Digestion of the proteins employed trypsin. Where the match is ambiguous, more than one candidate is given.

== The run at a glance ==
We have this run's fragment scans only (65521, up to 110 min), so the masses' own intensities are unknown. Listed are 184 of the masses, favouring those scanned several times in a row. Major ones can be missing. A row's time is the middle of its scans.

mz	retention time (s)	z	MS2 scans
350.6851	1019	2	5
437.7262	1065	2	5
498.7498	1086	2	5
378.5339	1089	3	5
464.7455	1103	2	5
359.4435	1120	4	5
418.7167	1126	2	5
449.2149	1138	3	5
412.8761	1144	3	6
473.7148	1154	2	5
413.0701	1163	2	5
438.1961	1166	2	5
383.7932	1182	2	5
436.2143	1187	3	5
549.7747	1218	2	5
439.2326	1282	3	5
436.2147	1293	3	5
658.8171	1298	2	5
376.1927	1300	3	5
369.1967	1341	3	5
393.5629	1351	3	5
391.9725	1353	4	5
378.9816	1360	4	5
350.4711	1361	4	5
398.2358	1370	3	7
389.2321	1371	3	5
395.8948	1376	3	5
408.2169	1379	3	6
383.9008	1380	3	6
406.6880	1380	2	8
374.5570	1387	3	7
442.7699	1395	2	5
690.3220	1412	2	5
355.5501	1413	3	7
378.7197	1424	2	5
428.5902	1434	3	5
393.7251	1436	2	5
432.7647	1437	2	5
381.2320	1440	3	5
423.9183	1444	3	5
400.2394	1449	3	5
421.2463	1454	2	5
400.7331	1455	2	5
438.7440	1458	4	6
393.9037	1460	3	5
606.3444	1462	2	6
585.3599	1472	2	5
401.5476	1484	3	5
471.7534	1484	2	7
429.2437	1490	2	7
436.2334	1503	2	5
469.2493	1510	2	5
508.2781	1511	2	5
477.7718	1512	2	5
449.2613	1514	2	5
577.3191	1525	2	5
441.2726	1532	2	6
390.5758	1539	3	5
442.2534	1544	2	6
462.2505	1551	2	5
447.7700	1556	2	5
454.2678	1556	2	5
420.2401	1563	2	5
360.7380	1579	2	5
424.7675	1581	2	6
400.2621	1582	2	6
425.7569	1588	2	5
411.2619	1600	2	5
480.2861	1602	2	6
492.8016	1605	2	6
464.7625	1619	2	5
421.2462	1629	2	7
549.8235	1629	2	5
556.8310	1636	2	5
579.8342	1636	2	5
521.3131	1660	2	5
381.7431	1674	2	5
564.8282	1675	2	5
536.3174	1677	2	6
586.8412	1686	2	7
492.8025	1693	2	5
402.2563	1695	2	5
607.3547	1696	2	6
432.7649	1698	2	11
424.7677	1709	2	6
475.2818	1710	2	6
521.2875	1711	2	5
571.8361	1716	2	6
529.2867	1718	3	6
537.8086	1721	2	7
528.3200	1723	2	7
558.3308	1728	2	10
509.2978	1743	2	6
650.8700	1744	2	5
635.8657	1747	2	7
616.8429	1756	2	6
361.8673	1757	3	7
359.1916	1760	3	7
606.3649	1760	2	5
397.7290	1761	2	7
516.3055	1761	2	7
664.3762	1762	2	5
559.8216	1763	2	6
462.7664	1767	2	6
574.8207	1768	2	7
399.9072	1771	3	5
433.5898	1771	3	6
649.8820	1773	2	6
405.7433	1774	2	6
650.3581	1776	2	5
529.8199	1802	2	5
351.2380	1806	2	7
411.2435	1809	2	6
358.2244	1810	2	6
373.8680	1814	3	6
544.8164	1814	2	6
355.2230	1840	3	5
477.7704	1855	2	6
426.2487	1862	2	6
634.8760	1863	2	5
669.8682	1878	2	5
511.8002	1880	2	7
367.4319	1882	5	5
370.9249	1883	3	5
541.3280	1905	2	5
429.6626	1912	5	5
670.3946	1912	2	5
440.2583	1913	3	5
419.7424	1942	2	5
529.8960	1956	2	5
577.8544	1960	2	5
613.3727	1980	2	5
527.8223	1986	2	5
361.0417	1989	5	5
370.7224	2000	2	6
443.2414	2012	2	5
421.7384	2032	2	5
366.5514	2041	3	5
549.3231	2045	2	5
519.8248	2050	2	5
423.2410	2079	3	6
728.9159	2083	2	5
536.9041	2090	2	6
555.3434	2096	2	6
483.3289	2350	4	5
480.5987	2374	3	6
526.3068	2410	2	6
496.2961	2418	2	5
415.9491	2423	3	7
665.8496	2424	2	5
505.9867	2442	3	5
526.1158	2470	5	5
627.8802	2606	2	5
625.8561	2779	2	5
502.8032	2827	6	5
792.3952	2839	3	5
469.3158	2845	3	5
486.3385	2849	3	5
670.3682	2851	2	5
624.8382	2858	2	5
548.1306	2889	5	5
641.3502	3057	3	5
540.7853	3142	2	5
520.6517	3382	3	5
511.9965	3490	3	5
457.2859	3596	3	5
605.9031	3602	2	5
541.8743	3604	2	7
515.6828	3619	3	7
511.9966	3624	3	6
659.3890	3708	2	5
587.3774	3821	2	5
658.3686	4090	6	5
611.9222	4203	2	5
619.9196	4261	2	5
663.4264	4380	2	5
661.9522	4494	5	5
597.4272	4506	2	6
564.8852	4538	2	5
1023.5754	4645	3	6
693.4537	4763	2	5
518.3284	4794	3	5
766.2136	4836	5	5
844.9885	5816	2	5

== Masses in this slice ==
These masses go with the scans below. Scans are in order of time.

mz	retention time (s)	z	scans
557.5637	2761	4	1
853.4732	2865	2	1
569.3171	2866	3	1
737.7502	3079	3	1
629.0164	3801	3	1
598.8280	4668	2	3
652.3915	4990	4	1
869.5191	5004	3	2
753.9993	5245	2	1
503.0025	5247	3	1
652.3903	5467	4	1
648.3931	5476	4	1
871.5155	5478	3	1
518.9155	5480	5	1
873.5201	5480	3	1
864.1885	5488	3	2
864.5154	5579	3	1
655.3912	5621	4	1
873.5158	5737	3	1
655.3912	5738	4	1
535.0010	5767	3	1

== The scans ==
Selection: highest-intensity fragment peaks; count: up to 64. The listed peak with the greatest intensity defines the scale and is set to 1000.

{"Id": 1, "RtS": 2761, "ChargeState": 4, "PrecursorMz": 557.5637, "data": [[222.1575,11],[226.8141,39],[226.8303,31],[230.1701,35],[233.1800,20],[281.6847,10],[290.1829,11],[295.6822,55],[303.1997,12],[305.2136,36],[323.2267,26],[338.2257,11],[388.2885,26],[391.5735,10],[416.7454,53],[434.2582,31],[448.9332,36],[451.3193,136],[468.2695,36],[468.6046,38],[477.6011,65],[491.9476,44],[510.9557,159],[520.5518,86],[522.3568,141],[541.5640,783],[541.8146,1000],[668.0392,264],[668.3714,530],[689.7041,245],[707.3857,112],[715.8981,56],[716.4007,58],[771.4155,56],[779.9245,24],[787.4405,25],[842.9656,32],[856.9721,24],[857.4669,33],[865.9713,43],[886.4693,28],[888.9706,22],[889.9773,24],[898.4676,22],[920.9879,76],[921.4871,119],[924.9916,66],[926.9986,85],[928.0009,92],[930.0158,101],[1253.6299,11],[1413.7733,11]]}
Proposed peptide: (tmtpro)-ERLEALREEQM(ox)AK(tmtpro) (prob. 0.99)
Peaks accounted for: [(541.81, "precursor-64^4+ isotope"), (541.56, "precursor-64^4+"), (522.36, "y2"), (451.32, "y1"), (707.39, "b9-17^2+"), (477.60, "b9^3+"), (716.40, "b9^2+ isotope"), (715.90, "b9^2+"), (771.42, "b10-17^2+"), (295.68, "b2^2+"), (416.75, "b4^2+"), (305.21, "intact tag"), (434.26, "b1"), (779.92, "b10^2+"), (888.97, "b12^2+"), (1413.77, "b9-17"), (391.57, "b7^3+")]

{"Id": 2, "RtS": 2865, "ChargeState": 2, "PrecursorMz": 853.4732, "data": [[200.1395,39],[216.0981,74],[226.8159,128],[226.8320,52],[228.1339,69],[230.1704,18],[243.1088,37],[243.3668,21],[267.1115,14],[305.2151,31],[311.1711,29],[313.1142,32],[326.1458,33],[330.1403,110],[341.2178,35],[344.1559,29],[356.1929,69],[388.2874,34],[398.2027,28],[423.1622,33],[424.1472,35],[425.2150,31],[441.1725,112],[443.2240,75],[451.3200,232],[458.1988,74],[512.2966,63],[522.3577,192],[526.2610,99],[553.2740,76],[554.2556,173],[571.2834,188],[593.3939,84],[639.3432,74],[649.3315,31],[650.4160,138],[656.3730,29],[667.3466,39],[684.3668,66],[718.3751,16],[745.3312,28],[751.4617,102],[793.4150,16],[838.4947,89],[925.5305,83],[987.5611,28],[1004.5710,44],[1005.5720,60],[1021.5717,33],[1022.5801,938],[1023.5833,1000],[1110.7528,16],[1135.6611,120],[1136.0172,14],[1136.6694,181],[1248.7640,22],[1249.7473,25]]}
Proposed peptide: GASQNIIPSSTGAAK(tmtpro) (prob. 0.99)
Peaks accounted for: [(1023.58, "y8 isotope"), (1022.58, "y8"), (451.32, "y1"), (522.36, "y2"), (571.28, "b6"), (554.26, "b6-17"), (650.42, "y4"), (1135.66, "y9"), (441.17, "b5-17"), (330.14, "int. SQN"), (751.46, "y5"), (838.49, "y6"), (593.39, "y3"), (925.53, "y7"), (553.27, "b6-18"), (443.22, "int. SQNI"), (458.20, "b5"), (216.10, "b3"), (356.19, "int. QNI"), (228.13, "int. NI"), (684.37, "b7"), (1004.57, "y8-18"), (200.14, "int. NI-28"), (667.35, "b7-17"), (243.11, "int. QN"), (341.22, "int. NII"), (326.15, "b4-18"), (305.22, "intact tag"), (344.16, "b4"), (656.37, "a7")]

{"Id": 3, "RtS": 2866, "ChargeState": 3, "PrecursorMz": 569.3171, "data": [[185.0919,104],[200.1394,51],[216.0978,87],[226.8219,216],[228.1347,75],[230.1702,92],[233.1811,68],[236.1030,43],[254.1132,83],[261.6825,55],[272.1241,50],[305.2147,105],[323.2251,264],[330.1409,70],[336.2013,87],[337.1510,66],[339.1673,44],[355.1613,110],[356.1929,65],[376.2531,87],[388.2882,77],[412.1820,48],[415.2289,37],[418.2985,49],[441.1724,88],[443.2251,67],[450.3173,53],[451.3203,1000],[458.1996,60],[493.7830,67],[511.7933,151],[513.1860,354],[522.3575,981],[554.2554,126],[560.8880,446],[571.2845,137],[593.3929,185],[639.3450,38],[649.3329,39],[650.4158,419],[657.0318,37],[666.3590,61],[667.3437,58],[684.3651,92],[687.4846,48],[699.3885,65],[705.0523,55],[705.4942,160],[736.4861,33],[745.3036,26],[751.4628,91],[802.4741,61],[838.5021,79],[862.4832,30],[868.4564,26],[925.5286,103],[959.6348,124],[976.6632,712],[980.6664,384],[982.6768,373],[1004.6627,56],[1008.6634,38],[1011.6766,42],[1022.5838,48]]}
Same neutral mass as scan 2, at another charge and at about the same time. Shared peaks include scan 2's y1, y2, y3, y4, y5, y6, y7 and y8.
Proposed peptide: GASQNIIPSSTGAAK(tmtpro) (prob. 0.99)
Peaks accounted for: [(451.32, "y1"), (522.36, "y2"), (650.42, "y4"), (593.39, "y3"), (511.79, "y8^2+"), (571.28, "b6"), (554.26, "b6-17"), (305.21, "intact tag"), (185.09, "int. PS"), (925.53, "y7"), (684.37, "b7"), (751.46, "y5"), (441.17, "b5-17"), (216.10, "b3"), (254.11, "int. PSS-18"), (838.50, "y6"), (228.13, "int. NI"), (330.14, "int. SQN"), (443.23, "int. SQNI"), (356.19, "int. QNI"), (666.36, "b7-18"), (458.20, "b5"), (667.34, "b7-17"), (261.68, "y2^2+"), (200.14, "int. NI-28"), (272.12, "int. PSS"), (1022.58, "y8"), (868.46, "b9")]

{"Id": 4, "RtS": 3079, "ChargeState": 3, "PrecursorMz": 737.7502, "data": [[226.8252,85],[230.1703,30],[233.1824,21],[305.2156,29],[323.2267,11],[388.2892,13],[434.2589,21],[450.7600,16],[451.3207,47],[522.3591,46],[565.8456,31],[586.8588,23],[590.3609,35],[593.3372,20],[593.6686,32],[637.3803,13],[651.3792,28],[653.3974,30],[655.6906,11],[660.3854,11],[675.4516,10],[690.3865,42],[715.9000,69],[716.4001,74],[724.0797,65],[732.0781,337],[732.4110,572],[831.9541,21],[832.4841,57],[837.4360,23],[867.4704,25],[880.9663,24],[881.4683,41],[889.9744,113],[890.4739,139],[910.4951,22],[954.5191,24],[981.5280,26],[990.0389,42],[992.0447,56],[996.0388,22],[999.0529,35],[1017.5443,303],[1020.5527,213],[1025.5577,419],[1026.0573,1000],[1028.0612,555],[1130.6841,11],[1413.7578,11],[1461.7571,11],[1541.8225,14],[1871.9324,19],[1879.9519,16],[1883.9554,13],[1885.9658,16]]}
Relative to scan 1, the neutral mass is about 16.00 Da lighter. The peaks in common include scan 1's b1, b9^2+, y1 and y2. Moved by the same mass, divided by the ion's charge: that scan's b12^2+ to 880.97.
Proposed peptide: (tmtpro)-ERLEALREEQMAK(tmtpro) (prob. 0.99)
Peaks accounted for: [(732.41, "precursor-17^3+ isotope"), (732.08, "precursor-17^3+"), (716.40, "b9^2+ isotope"), (715.90, "b9^2+"), (832.48, "b4"), (451.32, "y1"), (522.36, "y2"), (690.39, "y9^2+"), (881.47, "b12^2+ isotope"), (590.36, "b2"), (593.67, "y12^3+ isotope"), (653.40, "y3"), (305.22, "intact tag"), (651.38, "b8^2+"), (880.97, "b12^2+"), (586.86, "b7^2+"), (910.50, "y5"), (434.26, "b1"), (593.34, "y12^3+"), (1541.82, "b10-17"), (1413.76, "b9-17"), (675.45, "a3")]

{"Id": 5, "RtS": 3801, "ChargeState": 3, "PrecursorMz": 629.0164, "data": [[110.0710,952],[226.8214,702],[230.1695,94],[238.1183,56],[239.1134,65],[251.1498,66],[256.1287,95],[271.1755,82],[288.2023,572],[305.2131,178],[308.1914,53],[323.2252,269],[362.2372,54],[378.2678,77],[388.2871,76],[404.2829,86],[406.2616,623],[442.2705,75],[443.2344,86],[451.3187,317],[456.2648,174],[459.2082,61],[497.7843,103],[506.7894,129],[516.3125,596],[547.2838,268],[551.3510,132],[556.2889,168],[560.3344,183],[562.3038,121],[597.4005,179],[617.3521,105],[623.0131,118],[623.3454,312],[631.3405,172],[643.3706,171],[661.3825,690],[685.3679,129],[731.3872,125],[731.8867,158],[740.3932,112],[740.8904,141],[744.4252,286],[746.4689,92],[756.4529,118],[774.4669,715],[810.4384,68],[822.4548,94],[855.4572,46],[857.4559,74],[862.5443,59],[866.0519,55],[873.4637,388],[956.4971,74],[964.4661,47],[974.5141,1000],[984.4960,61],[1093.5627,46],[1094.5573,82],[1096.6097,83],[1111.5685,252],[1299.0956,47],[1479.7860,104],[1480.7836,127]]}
Proposed peptide: (tmtpro)-TPGTLHTELDVELR (prob. 0.99)
Peaks accounted for: [(974.51, "y8"), (110.07, "H immonium"), (774.47, "b5"), (661.38, "b4"), (406.26, "b1"), (516.31, "y4"), (288.20, "y2"), (873.46, "y7"), (623.35, "precursor-17^3+"), (744.43, "y6"), (547.28, "y9-18^2+"), (1111.57, "y9"), (560.33, "b3"), (305.21, "intact tag"), (456.26, "b6^2+"), (631.34, "y5"), (643.37, "b4-18"), (556.29, "y9^2+"), (731.89, "y13-18^2+ isotope"), (740.89, "y13^2+ isotope"), (506.79, "b7^2+"), (685.37, "b10^2+"), (1480.78, "y13 isotope"), (731.39, "y13-18^2+"), (562.30, "b8-18^2+"), (756.45, "b5-18"), (623.01, "precursor-18^3+"), (740.39, "y13^2+"), (1479.79, "y13"), (497.78, "b7-18^2+"), (256.13, "int. PGT"), (746.47, "a5"), (271.18, "y2-17"), (378.27, "a1"), (956.50, "y8-18"), (251.15, "int. LH"), (239.11, "int. HT"), (459.21, "int. TELD"), (238.12, "int. PGT-18"), (855.46, "y7-18"), (1093.56, "y9-18")]

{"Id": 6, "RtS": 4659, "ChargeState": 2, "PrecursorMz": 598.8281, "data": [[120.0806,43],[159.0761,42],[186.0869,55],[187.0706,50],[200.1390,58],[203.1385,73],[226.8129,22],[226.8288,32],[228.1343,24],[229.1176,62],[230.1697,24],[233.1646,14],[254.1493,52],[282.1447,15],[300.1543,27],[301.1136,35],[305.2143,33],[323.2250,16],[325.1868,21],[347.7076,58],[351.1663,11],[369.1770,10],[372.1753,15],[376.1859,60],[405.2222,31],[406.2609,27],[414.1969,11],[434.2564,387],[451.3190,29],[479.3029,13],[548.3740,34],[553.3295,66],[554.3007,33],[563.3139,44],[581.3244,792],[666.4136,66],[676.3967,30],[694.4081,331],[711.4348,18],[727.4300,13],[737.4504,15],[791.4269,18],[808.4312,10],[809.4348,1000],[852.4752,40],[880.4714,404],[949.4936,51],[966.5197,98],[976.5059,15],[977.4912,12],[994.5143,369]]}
Proposed peptide: (tmtpro)-EFLDANLA (prob. 0.99)
Peaks accounted for: [(809.43, "b4"), (581.32, "b2"), (880.47, "b5"), (434.26, "b1"), (994.51, "b6"), (694.41, "b3"), (966.52, "a6"), (203.14, "y2"), (666.41, "a3"), (553.33, "a2"), (229.12, "int. LD"), (376.19, "int. FLD"), (200.14, "int. NL-28"), (186.09, "int. AN"), (187.07, "int. DA"), (563.31, "b2-18"), (120.08, "F immonium"), (159.08, "int. DA-28"), (852.48, "a5"), (301.11, "int. DAN"), (305.21, "intact tag"), (676.40, "b3-18"), (406.26, "a1"), (300.15, "y3-17"), (228.13, "int. NL"), (791.43, "b4-18"), (976.51, "b6-18"), (977.49, "b6-17"), (414.20, "int. LDAN")]

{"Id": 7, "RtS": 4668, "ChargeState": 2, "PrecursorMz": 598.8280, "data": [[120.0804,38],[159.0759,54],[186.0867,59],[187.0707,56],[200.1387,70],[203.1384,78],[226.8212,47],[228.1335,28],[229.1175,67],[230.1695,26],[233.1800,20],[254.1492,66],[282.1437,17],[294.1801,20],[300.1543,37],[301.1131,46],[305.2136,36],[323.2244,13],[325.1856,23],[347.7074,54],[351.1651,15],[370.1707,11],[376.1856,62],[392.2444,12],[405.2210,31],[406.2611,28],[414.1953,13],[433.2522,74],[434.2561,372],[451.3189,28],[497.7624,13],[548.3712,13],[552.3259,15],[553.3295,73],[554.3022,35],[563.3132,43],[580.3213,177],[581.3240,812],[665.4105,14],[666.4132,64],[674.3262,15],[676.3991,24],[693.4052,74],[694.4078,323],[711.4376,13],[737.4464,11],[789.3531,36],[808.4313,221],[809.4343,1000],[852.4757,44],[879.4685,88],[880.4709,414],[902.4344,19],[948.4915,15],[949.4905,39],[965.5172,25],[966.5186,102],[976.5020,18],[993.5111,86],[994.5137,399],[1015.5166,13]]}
Same precursor as scan 6 and at about the same time. Shared peaks include that scan's b1, b2, b3, b4, b5, b6 and y2.
Proposed peptide: (tmtpro)-EFLDANLA (prob. 0.99)
Peaks accounted for: [(809.43, "b4"), (581.32, "b2"), (880.47, "b5"), (994.51, "b6"), (434.26, "b1"), (694.41, "b3"), (966.52, "a6"), (203.14, "y2"), (553.33, "a2"), (200.14, "int. NL-28"), (229.12, "int. LD"), (666.41, "a3"), (376.19, "int. FLD"), (186.09, "int. AN"), (187.07, "int. DA"), (159.08, "int. DA-28"), (301.11, "int. DAN"), (852.48, "a5"), (563.31, "b2-18"), (120.08, "F immonium"), (300.15, "y3-17"), (305.21, "intact tag"), (228.13, "int. NL"), (406.26, "a1"), (676.40, "b3-18"), (976.50, "b6-18"), (414.20, "int. LDAN")]

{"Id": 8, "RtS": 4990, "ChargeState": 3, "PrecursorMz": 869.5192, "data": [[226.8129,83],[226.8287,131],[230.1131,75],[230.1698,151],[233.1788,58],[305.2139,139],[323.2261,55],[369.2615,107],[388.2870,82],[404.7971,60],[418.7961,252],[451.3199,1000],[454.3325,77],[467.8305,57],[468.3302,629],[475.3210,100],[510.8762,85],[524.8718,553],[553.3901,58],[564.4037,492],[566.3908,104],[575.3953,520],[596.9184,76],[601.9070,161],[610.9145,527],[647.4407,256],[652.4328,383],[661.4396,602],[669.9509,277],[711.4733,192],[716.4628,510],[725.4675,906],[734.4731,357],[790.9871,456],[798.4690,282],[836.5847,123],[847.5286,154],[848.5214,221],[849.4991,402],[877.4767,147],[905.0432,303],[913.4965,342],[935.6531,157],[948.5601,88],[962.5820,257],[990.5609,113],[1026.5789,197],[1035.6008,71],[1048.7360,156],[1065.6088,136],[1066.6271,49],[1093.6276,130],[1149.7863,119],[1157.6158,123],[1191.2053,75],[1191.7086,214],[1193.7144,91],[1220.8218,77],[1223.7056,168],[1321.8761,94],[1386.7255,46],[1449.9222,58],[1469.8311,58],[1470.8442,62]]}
Proposed peptide: (tmtpro)-K(tmtpro)VVITATQMLDSM(ox)IK(tmtpro) (prob. 0.99)
Peaks accounted for: [(451.32, "y1"), (725.47, "b8^2+"), (468.33, "b3^2+"), (661.44, "b7^2+"), (524.87, "b4^2+"), (610.91, "b6^2+"), (575.40, "b5^2+"), (716.46, "b8-18^2+"), (564.40, "y2"), (790.99, "b9^2+"), (849.50, "y5-64"), (652.43, "b7-18^2+"), (734.47, "y4-64"), (913.50, "y5"), (905.04, "b11^2+"), (798.47, "y4"), (962.58, "y6-64"), (647.44, "y3-64"), (418.80, "b2^2+"), (1026.58, "y6"), (601.91, "b6-18^2+"), (935.65, "b3"), (1048.74, "b4"), (847.53, "b10^2+"), (877.48, "y13-17^2+"), (305.21, "intact tag"), (1093.63, "y7-64"), (1157.62, "y7"), (836.58, "b2"), (1149.79, "b5"), (369.26, "b1^2+"), (566.39, "b5-18^2+"), (1321.88, "b7"), (948.56, "b12^2+"), (1220.82, "b6"), (230.11, "int. TQ"), (1449.92, "b8"), (1386.73, "y9")]

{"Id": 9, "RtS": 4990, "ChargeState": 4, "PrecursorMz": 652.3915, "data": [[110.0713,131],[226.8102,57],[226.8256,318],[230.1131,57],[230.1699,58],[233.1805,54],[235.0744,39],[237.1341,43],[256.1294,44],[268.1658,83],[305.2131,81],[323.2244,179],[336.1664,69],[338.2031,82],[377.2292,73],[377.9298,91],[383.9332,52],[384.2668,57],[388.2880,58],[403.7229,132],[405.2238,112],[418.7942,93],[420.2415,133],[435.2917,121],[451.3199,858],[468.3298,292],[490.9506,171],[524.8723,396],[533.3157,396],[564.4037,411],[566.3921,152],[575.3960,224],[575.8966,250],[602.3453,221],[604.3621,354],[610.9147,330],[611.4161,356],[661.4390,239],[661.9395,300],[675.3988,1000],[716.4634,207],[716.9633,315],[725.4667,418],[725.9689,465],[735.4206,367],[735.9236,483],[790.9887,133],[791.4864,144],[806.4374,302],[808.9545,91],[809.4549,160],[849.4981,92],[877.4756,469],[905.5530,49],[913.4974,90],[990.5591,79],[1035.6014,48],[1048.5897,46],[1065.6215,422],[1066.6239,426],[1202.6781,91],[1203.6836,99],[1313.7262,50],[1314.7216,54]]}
The same neutral mass as scan 8, in a different charge state and at about the same time. Recurring here: that scan's b5^2+, b6^2+, b7^2+, b8^2+, b9^2+, y1, y2 and y5.
Proposed peptide: (tmtpro)-K(tmtpro)VVITATQMLDSM(ox)IK(tmtpro) (prob. 0.99)
Peaks accounted for: [(451.32, "y1"), (877.48, "y13-17^2+"), (725.97, "b8^2+ isotope"), (725.47, "b8^2+"), (564.40, "y2"), (524.87, "b4^2+"), (611.42, "b6^2+ isotope"), (610.91, "b6^2+"), (716.96, "b8-18^2+ isotope"), (661.94, "b7^2+ isotope"), (468.33, "b3^2+"), (575.90, "b5^2+ isotope"), (661.44, "b7^2+"), (575.40, "b5^2+"), (716.46, "b8-18^2+"), (566.39, "b5-18^2+"), (791.49, "b9^2+ isotope"), (790.99, "b9^2+"), (418.79, "b2^2+"), (849.50, "y5-64"), (913.50, "y5"), (305.21, "intact tag")]

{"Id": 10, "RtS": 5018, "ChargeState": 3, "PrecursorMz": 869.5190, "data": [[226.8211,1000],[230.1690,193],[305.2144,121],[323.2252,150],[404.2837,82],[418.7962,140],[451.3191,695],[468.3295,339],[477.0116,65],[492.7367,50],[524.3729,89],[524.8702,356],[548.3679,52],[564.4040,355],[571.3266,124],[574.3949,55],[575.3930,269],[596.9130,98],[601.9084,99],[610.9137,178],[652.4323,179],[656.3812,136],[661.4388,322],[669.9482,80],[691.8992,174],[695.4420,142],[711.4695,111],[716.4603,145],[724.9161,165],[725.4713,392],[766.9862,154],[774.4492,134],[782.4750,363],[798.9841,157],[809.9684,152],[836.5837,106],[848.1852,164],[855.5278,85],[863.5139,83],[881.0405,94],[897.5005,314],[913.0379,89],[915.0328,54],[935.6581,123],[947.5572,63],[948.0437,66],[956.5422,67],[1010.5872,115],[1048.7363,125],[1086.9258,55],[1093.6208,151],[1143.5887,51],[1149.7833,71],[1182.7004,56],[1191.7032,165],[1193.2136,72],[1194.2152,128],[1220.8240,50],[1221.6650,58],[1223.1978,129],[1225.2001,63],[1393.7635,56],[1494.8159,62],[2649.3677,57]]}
Same precursor as scan 8 and at about the same time. A modification may sit on another residue here, which would move the fragments between the two sites. Recurring here: that scan's b5, b5^2+, b6, b6^2+, b7^2+, b8^2+, y1 and y2.
Proposed peptide: (tmtpro)-K(tmtpro)VVITATQM(ox)LDSMIK(tmtpro) (prob. 0.99)
Peaks accounted for: [(451.32, "y1"), (725.47, "b8^2+"), (782.48, "y4"), (524.87, "b4^2+"), (564.40, "y2"), (468.33, "b3^2+"), (661.44, "b7^2+"), (897.50, "y5"), (575.39, "b5^2+"), (652.43, "b7-18^2+"), (610.91, "b6^2+"), (848.19, "precursor-64^3+"), (798.98, "b9^2+"), (1093.62, "y7-64"), (716.46, "b8-18^2+"), (695.44, "y3"), (418.80, "b2^2+"), (1048.74, "b4"), (935.66, "b3"), (305.21, "intact tag"), (1010.59, "y6"), (836.58, "b2"), (601.91, "b6-18^2+"), (913.04, "b11^2+"), (855.53, "b10^2+"), (863.51, "precursor-18^3+"), (1149.78, "b5"), (948.04, "b12-17^2+"), (947.56, "b12-18^2+"), (1494.82, "y11-64"), (1393.76, "y10-64"), (1220.82, "b6")]

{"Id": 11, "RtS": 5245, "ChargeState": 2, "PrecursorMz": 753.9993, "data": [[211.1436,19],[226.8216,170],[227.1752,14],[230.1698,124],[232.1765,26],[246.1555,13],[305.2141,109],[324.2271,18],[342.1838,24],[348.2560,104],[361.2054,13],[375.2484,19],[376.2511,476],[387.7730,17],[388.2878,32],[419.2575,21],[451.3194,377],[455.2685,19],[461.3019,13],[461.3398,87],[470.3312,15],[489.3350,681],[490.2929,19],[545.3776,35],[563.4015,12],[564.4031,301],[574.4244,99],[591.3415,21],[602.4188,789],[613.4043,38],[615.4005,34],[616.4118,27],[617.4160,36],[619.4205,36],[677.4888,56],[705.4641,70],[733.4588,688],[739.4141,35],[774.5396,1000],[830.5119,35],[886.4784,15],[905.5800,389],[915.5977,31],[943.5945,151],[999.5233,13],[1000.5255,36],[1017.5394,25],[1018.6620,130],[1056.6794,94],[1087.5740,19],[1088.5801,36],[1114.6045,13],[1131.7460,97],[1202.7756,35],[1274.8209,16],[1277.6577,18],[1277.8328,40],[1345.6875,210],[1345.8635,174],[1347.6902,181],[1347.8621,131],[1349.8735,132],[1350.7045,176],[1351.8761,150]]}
Proposed peptide: (tmtpro)-ALIMPILK(tmtpro) (prob. 0.99)
Peaks accounted for: [(774.54, "y4"), (602.42, "b3"), (733.46, "b4"), (489.34, "b2"), (376.25, "b1"), (905.58, "y5"), (451.32, "y1"), (564.40, "y2"), (943.59, "b6"), (1018.66, "y6"), (305.21, "intact tag"), (348.26, "a1"), (574.42, "a3"), (1131.75, "y7"), (1056.68, "b7"), (461.34, "a2"), (705.46, "a4"), (677.49, "y3"), (830.51, "b5"), (915.60, "a6"), (342.18, "int. IMP"), (455.27, "int. LIMP"), (211.14, "int. PI"), (324.23, "int. PIL"), (387.77, "y4^2+"), (227.18, "int. LI")]

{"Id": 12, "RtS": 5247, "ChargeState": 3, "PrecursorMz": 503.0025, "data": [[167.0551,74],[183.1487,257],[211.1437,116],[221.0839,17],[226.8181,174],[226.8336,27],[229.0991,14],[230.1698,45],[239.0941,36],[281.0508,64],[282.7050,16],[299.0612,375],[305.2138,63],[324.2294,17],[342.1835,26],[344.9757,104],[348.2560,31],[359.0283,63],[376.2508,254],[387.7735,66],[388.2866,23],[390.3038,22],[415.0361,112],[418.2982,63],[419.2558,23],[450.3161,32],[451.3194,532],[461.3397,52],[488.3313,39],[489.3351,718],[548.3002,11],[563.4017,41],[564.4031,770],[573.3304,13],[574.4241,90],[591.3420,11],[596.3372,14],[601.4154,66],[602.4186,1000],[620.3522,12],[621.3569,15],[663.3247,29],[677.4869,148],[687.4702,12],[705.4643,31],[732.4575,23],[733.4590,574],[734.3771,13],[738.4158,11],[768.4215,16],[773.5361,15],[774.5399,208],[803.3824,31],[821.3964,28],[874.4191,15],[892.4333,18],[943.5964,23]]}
Same neutral mass as scan 11, at another charge and at about the same time. Recurring here: scan 11's b3, b4, b6, y1, y2, y3, y4 and y4^2+.
Proposed peptide: (tmtpro)-ALIMPILK(tmtpro) (prob. 0.99)
Peaks accounted for: [(602.42, "b3"), (564.40, "y2"), (489.34, "b2"), (733.46, "b4"), (451.32, "y1"), (183.15, "int. PI-28"), (376.25, "b1"), (774.54, "y4"), (677.49, "y3"), (211.14, "int. PI"), (574.42, "a3"), (387.77, "y4^2+"), (305.21, "intact tag"), (461.34, "a2"), (348.26, "a1"), (705.46, "a4"), (342.18, "int. IMP"), (943.60, "b6"), (324.23, "int. PIL"), (282.71, "y2^2+"), (229.10, "int. MP")]

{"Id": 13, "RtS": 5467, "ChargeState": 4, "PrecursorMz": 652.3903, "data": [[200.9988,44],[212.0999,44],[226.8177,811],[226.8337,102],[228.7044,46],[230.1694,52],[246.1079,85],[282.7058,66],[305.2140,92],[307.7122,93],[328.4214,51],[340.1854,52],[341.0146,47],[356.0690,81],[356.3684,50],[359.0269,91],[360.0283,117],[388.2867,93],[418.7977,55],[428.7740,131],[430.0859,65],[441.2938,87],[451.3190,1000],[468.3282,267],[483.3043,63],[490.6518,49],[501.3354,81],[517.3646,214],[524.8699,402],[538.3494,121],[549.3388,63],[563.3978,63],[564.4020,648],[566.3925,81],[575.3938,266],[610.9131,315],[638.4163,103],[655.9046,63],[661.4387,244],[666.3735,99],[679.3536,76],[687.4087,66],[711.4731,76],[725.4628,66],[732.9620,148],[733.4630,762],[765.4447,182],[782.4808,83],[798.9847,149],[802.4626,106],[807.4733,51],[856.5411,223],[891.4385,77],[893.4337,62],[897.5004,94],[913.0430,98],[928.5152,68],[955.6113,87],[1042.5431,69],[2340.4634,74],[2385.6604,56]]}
The same neutral mass as scan 10, in a different charge state, but 7 min later. Shared peaks include scan 10's b7^2+, b8^2+, b9^2+, b11^2+, y1, y2, y4 and y5.
Proposed peptide: (tmtpro)-K(tmtpro)VVITATQM(ox)LDSMIK(tmtpro) (prob. 0.99)
Peaks accounted for: [(451.32, "y1"), (564.40, "y2"), (524.87, "b4^2+"), (610.91, "b6^2+"), (468.33, "b3^2+"), (575.39, "b5^2+"), (661.44, "b7^2+"), (765.44, "y4-17"), (798.98, "b9^2+"), (913.04, "b11^2+"), (897.50, "y5"), (305.21, "intact tag"), (782.48, "y4"), (566.39, "b5-18^2+"), (725.46, "b8^2+"), (282.71, "y2^2+"), (418.80, "b2^2+")]

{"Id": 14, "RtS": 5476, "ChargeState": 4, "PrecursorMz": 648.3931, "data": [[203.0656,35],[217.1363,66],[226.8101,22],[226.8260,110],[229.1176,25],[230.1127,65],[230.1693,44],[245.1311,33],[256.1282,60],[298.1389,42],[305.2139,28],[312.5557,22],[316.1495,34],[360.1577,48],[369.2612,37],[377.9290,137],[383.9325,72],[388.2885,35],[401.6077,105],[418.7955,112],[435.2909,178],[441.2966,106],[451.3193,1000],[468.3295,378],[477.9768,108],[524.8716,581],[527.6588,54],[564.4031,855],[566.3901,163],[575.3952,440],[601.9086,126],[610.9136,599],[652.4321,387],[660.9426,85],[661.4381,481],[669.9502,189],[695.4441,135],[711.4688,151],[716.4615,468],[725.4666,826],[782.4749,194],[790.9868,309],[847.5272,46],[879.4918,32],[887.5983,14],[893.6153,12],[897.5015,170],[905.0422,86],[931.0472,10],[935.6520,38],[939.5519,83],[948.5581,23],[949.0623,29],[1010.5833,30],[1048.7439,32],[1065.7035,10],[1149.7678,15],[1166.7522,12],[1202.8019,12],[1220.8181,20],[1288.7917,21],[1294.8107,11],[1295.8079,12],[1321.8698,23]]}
Compared with scan 13, this peptide measures about 15.99 Da lighter. Shared peaks include that scan's b5^2+, b6^2+, b7^2+, b8^2+, y1, y2, y4 and y5. Moved by the same mass, divided by the ion's charge: scan 13's b9^2+ to 790.99, b11^2+ to 905.04.
Proposed peptide: (tmtpro)-K(tmtpro)VVITATQMLDSMIK(tmtpro) (prob. 0.99)
Peaks accounted for: [(451.32, "y1"), (564.40, "y2"), (725.47, "b8^2+"), (610.91, "b6^2+"), (524.87, "b4^2+"), (661.44, "b7^2+"), (716.46, "b8-18^2+"), (575.40, "b5^2+"), (652.43, "b7-18^2+"), (468.33, "b3^2+"), (790.99, "b9^2+"), (782.47, "y4"), (897.50, "y5"), (566.39, "b5-18^2+"), (695.44, "y3"), (601.91, "b6-18^2+"), (418.80, "b2^2+"), (905.04, "b11^2+"), (939.55, "b12-18^2+"), (217.14, "int. ML-28"), (230.11, "int. TQ"), (360.16, "int. MLD"), (847.53, "b10^2+"), (298.14, "int. LDS-18"), (935.65, "b3"), (369.26, "b1^2+"), (203.07, "int. DS"), (316.15, "int. LDS"), (245.13, "int. ML"), (879.49, "y5-18"), (1048.74, "b4"), (1010.58, "y6"), (949.06, "b12^2+ isotope"), (305.21, "intact tag"), (229.12, "int. LD"), (948.56, "b12^2+"), (1321.87, "b7"), (1220.82, "b6"), (1202.80, "b6-18")]

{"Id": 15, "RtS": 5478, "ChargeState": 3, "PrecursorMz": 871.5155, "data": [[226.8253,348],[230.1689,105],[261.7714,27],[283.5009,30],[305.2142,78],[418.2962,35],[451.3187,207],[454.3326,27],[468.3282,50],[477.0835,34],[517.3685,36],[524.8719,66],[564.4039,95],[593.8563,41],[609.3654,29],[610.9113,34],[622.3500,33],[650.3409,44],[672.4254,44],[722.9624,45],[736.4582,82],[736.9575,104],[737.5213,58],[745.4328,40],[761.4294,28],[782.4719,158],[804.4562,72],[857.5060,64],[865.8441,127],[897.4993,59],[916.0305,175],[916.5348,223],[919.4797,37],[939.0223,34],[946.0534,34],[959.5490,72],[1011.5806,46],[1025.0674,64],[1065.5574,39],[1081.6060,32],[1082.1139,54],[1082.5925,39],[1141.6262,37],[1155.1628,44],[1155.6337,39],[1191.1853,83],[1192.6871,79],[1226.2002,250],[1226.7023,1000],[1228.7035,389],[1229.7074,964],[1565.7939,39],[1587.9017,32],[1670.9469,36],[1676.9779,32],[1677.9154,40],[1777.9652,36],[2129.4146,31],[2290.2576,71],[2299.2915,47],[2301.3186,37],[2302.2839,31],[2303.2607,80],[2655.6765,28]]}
Proposed peptide: not identified

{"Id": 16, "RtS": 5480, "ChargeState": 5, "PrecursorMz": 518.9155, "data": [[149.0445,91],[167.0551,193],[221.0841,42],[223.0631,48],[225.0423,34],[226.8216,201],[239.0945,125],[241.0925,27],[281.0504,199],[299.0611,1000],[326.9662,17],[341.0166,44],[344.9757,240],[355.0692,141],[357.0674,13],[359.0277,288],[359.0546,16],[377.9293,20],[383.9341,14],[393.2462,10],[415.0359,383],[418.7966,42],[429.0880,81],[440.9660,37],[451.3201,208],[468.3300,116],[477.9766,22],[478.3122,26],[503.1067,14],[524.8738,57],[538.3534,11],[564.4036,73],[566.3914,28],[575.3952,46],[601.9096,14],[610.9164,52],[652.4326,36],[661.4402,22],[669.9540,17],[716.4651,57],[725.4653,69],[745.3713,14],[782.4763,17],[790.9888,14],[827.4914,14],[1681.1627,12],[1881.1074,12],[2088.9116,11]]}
The same neutral mass as scan 14, in a different charge state and at about the same time. The peaks in common include scan 14's b5^2+, b6^2+, b7^2+, b8^2+, b9^2+, y1, y2 and y4.
Proposed peptide: (tmtpro)-K(tmtpro)VVITATQMLDSMIK(tmtpro) (prob. 0.99)
Peaks accounted for: [(451.32, "y1"), (468.33, "b3^2+"), (564.40, "y2"), (725.47, "b8^2+"), (716.47, "b8-18^2+"), (524.87, "b4^2+"), (610.92, "b6^2+"), (575.40, "b5^2+"), (418.80, "b2^2+"), (652.43, "b7-18^2+"), (566.39, "b5-18^2+"), (661.44, "b7^2+"), (782.48, "y4"), (601.91, "b6-18^2+"), (790.99, "b9^2+")]

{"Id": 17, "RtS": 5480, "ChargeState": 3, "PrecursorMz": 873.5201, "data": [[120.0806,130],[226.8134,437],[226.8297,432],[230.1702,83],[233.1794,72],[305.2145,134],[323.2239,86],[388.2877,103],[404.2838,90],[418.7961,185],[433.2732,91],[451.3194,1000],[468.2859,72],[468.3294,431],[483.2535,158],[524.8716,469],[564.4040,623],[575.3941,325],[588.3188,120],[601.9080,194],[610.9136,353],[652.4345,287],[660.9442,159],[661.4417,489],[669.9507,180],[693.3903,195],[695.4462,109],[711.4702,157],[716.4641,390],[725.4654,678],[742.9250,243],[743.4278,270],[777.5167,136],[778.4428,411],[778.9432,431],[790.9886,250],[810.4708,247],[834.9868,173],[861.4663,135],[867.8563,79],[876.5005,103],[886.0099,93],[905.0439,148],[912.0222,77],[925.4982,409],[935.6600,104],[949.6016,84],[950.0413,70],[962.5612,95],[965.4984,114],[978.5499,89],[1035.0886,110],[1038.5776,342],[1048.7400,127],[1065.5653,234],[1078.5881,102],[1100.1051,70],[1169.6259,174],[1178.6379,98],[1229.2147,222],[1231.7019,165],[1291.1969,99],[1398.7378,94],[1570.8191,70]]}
Against scan 14, this peptide measures about 28.00 Da heavier. The peaks in common include that scan's b6^2+, b7^2+, b8^2+, b9^2+, b11^2+, y1, y2 and y3. Shifted by that mass, divided by the ion's charge: scan 14's b12^2+ to 962.56, y4 to 810.47, y5 to 925.50, y6 to 1038.58.
Proposed peptide: (tmtpro)-K(tmtpro)VVITATQMLDS(fo)MIK(tmtpro) (prob. 0.90)
Peaks accounted for: [(451.32, "y1"), (725.47, "b8^2+"), (564.40, "y2"), (661.44, "b7^2+"), (524.87, "b4^2+"), (468.33, "b3^2+"), (925.50, "y5"), (716.46, "b8-18^2+"), (610.91, "b6^2+"), (1038.58, "y6"), (575.39, "b5^2+"), (652.43, "b7-18^2+"), (790.99, "b9^2+"), (810.47, "y4"), (601.91, "b6-18^2+"), (418.80, "b2^2+"), (1169.63, "y7"), (905.04, "b11^2+"), (305.21, "intact tag"), (1048.74, "b4"), (695.45, "y3"), (935.66, "b3"), (962.56, "b12^2+"), (1398.74, "y9"), (867.86, "precursor-17^3+"), (1570.82, "y11")]

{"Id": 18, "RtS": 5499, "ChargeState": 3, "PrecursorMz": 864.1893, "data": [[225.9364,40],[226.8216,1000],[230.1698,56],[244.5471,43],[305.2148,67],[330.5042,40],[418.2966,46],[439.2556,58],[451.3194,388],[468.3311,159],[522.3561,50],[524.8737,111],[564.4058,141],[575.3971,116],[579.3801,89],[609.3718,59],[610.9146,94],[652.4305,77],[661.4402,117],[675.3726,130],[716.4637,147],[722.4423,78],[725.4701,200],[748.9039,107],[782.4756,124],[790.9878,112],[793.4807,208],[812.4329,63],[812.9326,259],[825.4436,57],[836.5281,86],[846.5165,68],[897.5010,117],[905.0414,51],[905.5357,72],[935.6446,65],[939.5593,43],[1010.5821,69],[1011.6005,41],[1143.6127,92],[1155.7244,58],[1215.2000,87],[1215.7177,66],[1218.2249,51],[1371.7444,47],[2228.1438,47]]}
Same neutral mass as scan 14, at another charge and at about the same time. Shared peaks include that scan's b8^2+, b9^2+, b11^2+, y1, y2, y4, y5 and y6.
Proposed peptide: (tmtpro)-K(tmtpro)VVITATQMLDSMIK(tmtpro) (prob. 0.99)
Peaks accounted for: [(451.32, "y1"), (725.47, "b8^2+"), (468.33, "b3^2+"), (716.46, "b8-18^2+"), (564.41, "y2"), (782.48, "y4"), (897.50, "y5"), (661.44, "b7^2+"), (575.40, "b5^2+"), (790.99, "b9^2+"), (524.87, "b4^2+"), (610.91, "b6^2+"), (652.43, "b7-18^2+"), (905.54, "b11^2+ isotope"), (1010.58, "y6"), (305.21, "intact tag"), (935.64, "b3"), (905.04, "b11^2+"), (939.56, "b12-18^2+")]

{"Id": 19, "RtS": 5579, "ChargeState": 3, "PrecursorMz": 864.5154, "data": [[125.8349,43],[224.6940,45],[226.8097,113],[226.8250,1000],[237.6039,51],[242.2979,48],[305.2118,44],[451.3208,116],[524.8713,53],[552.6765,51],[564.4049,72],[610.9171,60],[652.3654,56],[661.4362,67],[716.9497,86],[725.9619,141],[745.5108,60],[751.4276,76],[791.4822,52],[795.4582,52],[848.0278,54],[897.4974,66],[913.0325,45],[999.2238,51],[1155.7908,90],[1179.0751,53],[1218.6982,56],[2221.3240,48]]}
Against scan 18, this peptide measures about 0.98 Da heavier. Shared peaks include scan 18's b4^2+, b6^2+, b7^2+, y1, y2 and y5. Shifted by that mass, divided by the ion's charge: scan 18's b8^2+ to 725.96, b9^2+ to 791.48.
Proposed peptide: (tmtpro)-K(tmtpro)VVITATQ(deam)MLDSMIK(tmtpro) (prob. 0.99)
Peaks accounted for: [(725.96, "b8^2+"), (451.32, "y1"), (716.95, "b8-18^2+"), (564.40, "y2"), (661.44, "b7^2+"), (897.50, "y5"), (610.92, "b6^2+"), (848.03, "b10^2+"), (524.87, "b4^2+"), (791.48, "b9^2+")]

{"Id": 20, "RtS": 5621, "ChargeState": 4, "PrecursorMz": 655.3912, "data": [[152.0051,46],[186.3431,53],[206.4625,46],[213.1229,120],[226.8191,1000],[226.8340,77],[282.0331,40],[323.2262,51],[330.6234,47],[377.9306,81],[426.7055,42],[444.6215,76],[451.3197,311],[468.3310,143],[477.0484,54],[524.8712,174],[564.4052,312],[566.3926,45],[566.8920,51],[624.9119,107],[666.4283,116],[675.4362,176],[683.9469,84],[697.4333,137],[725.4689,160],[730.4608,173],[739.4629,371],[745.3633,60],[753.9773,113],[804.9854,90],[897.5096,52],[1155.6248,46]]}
Same neutral mass as scan 17, in a different charge state, but 2 min later. A modification may sit on another residue here, which would move the fragments between the two sites. The peaks in common include scan 17's b3^2+, b4^2+, y1 and y2.
Proposed peptide: (tmtpro)-K(tmtpro)VVIT(fo)ATQMLDSMIK(tmtpro) (prob. 0.80) / (tmtpro)-K(tmtpro)VVITAT(fo)QMLDSMIK(tmtpro) (prob. 0.10)
The site of the modification is ambiguous.
Peaks accounted for, assuming the first: [(739.46, "b8^2+"), (564.41, "y2"), (451.32, "y1"), (675.44, "b7^2+"), (524.87, "b4^2+"), (730.46, "b8-18^2+"), (468.33, "b3^2+"), (666.43, "b7-18^2+"), (624.91, "b6^2+"), (804.99, "b9^2+"), (897.51, "y5")]

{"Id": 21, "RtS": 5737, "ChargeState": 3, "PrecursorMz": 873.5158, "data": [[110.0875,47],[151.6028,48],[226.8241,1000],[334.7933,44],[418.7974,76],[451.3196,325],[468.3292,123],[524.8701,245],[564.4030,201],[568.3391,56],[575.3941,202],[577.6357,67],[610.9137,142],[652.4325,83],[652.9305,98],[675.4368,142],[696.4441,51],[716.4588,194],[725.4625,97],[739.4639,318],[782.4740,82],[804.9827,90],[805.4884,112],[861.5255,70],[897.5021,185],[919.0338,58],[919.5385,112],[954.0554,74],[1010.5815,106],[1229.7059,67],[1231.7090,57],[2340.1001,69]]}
Same precursor as scan 17, but 4 min later. A modification may sit on another residue here, which would move the fragments between the two sites. Shared peaks include that scan's b2^2+, b3^2+, b4^2+, b5^2+, b6^2+, y1 and y2.
Proposed peptide: (tmtpro)-K(tmtpro)VVITAT(fo)QMLDSMIK(tmtpro) (prob. 0.90)
Peaks accounted for: [(451.32, "y1"), (739.46, "b8^2+"), (524.87, "b4^2+"), (575.39, "b5^2+"), (564.40, "y2"), (897.50, "y5"), (610.91, "b6^2+"), (675.44, "b7^2+"), (468.33, "b3^2+"), (805.49, "b9^2+ isotope"), (919.54, "b11^2+ isotope"), (1010.58, "y6"), (804.98, "b9^2+"), (782.47, "y4"), (418.80, "b2^2+"), (861.53, "b10^2+"), (919.03, "b11^2+")]

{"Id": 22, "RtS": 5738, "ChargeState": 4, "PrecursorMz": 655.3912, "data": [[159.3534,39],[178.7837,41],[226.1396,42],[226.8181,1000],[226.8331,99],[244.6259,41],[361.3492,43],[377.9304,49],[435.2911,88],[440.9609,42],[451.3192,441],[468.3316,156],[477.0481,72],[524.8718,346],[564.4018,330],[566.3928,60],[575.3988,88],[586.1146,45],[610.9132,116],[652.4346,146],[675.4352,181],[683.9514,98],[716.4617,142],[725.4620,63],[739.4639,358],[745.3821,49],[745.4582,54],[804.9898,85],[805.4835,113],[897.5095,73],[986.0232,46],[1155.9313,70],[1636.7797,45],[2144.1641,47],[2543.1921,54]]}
Same neutral mass as scan 17, at another charge, but 4 min later. A modification may sit on another residue here, which would move the fragments between the two sites. Recurring here: scan 17's b3^2+, b4^2+, b5^2+, b6^2+, y1 and y2.
Proposed peptide: (tmtpro)-K(tmtpro)VVITAT(fo)QMLDSMIK(tmtpro) (prob. 0.90)
Peaks accounted for: [(451.32, "y1"), (739.46, "b8^2+"), (524.87, "b4^2+"), (564.40, "y2"), (675.44, "b7^2+"), (468.33, "b3^2+"), (610.91, "b6^2+"), (575.40, "b5^2+"), (804.99, "b9^2+"), (897.51, "y5"), (566.39, "b5-18^2+")]

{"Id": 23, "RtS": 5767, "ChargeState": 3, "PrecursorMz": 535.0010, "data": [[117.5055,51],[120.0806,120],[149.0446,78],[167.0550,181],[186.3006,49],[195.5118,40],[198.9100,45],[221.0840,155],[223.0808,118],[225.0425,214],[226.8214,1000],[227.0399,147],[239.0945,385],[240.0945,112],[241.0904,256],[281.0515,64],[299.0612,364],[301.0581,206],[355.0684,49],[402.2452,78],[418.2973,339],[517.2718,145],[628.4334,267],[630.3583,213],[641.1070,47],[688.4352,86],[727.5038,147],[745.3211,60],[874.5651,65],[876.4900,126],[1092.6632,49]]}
Proposed peptide: (tmtpro)-LPLVFVLDNIR (prob. 0.99)
Peaks accounted for: [(418.30, "b1"), (628.43, "b3"), (630.36, "y5"), (727.50, "b4"), (517.27, "y4"), (876.49, "y7"), (120.08, "F immonium"), (402.25, "y3"), (874.57, "b5")]

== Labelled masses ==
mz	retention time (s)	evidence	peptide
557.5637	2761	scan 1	(tmtpro)-ERLEALREEQM(ox)AK(tmtpro)
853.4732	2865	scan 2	GASQNIIPSSTGAAK(tmtpro)
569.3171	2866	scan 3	GASQNIIPSSTGAAK(tmtpro)
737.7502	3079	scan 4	(tmtpro)-ERLEALREEQMAK(tmtpro)
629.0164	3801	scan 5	(tmtpro)-TPGTLHTELDVELR
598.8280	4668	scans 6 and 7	(tmtpro)-EFLDANLA
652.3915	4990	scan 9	(tmtpro)-K(tmtpro)VVITATQMLDSM(ox)IK(tmtpro)
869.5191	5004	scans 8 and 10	(tmtpro)-K(tmtpro)VVITATQMLDSM(ox)IK(tmtpro)
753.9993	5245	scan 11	(tmtpro)-ALIMPILK(tmtpro)
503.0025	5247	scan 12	(tmtpro)-ALIMPILK(tmtpro)
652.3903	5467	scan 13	(tmtpro)-K(tmtpro)VVITATQM(ox)LDSMIK(tmtpro)
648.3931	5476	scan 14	(tmtpro)-K(tmtpro)VVITATQMLDSMIK(tmtpro)
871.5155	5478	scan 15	unknown
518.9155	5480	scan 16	(tmtpro)-K(tmtpro)VVITATQMLDSMIK(tmtpro)
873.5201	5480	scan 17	(tmtpro)-K(tmtpro)VVITATQMLDS(fo)MIK(tmtpro)
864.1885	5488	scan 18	(tmtpro)-K(tmtpro)VVITATQMLDSMIK(tmtpro)
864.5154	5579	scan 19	(tmtpro)-K(tmtpro)VVITATQ(deam)MLDSMIK(tmtpro)
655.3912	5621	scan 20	(tmtpro)-K(tmtpro)VVIT(fo)ATQMLDSMIK(tmtpro) (site uncertain)
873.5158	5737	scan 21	(tmtpro)-K(tmtpro)VVITAT(fo)QMLDSMIK(tmtpro)
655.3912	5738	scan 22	(tmtpro)-K(tmtpro)VVITAT(fo)QMLDSMIK(tmtpro)
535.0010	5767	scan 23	(tmtpro)-LPLVFVLDNIR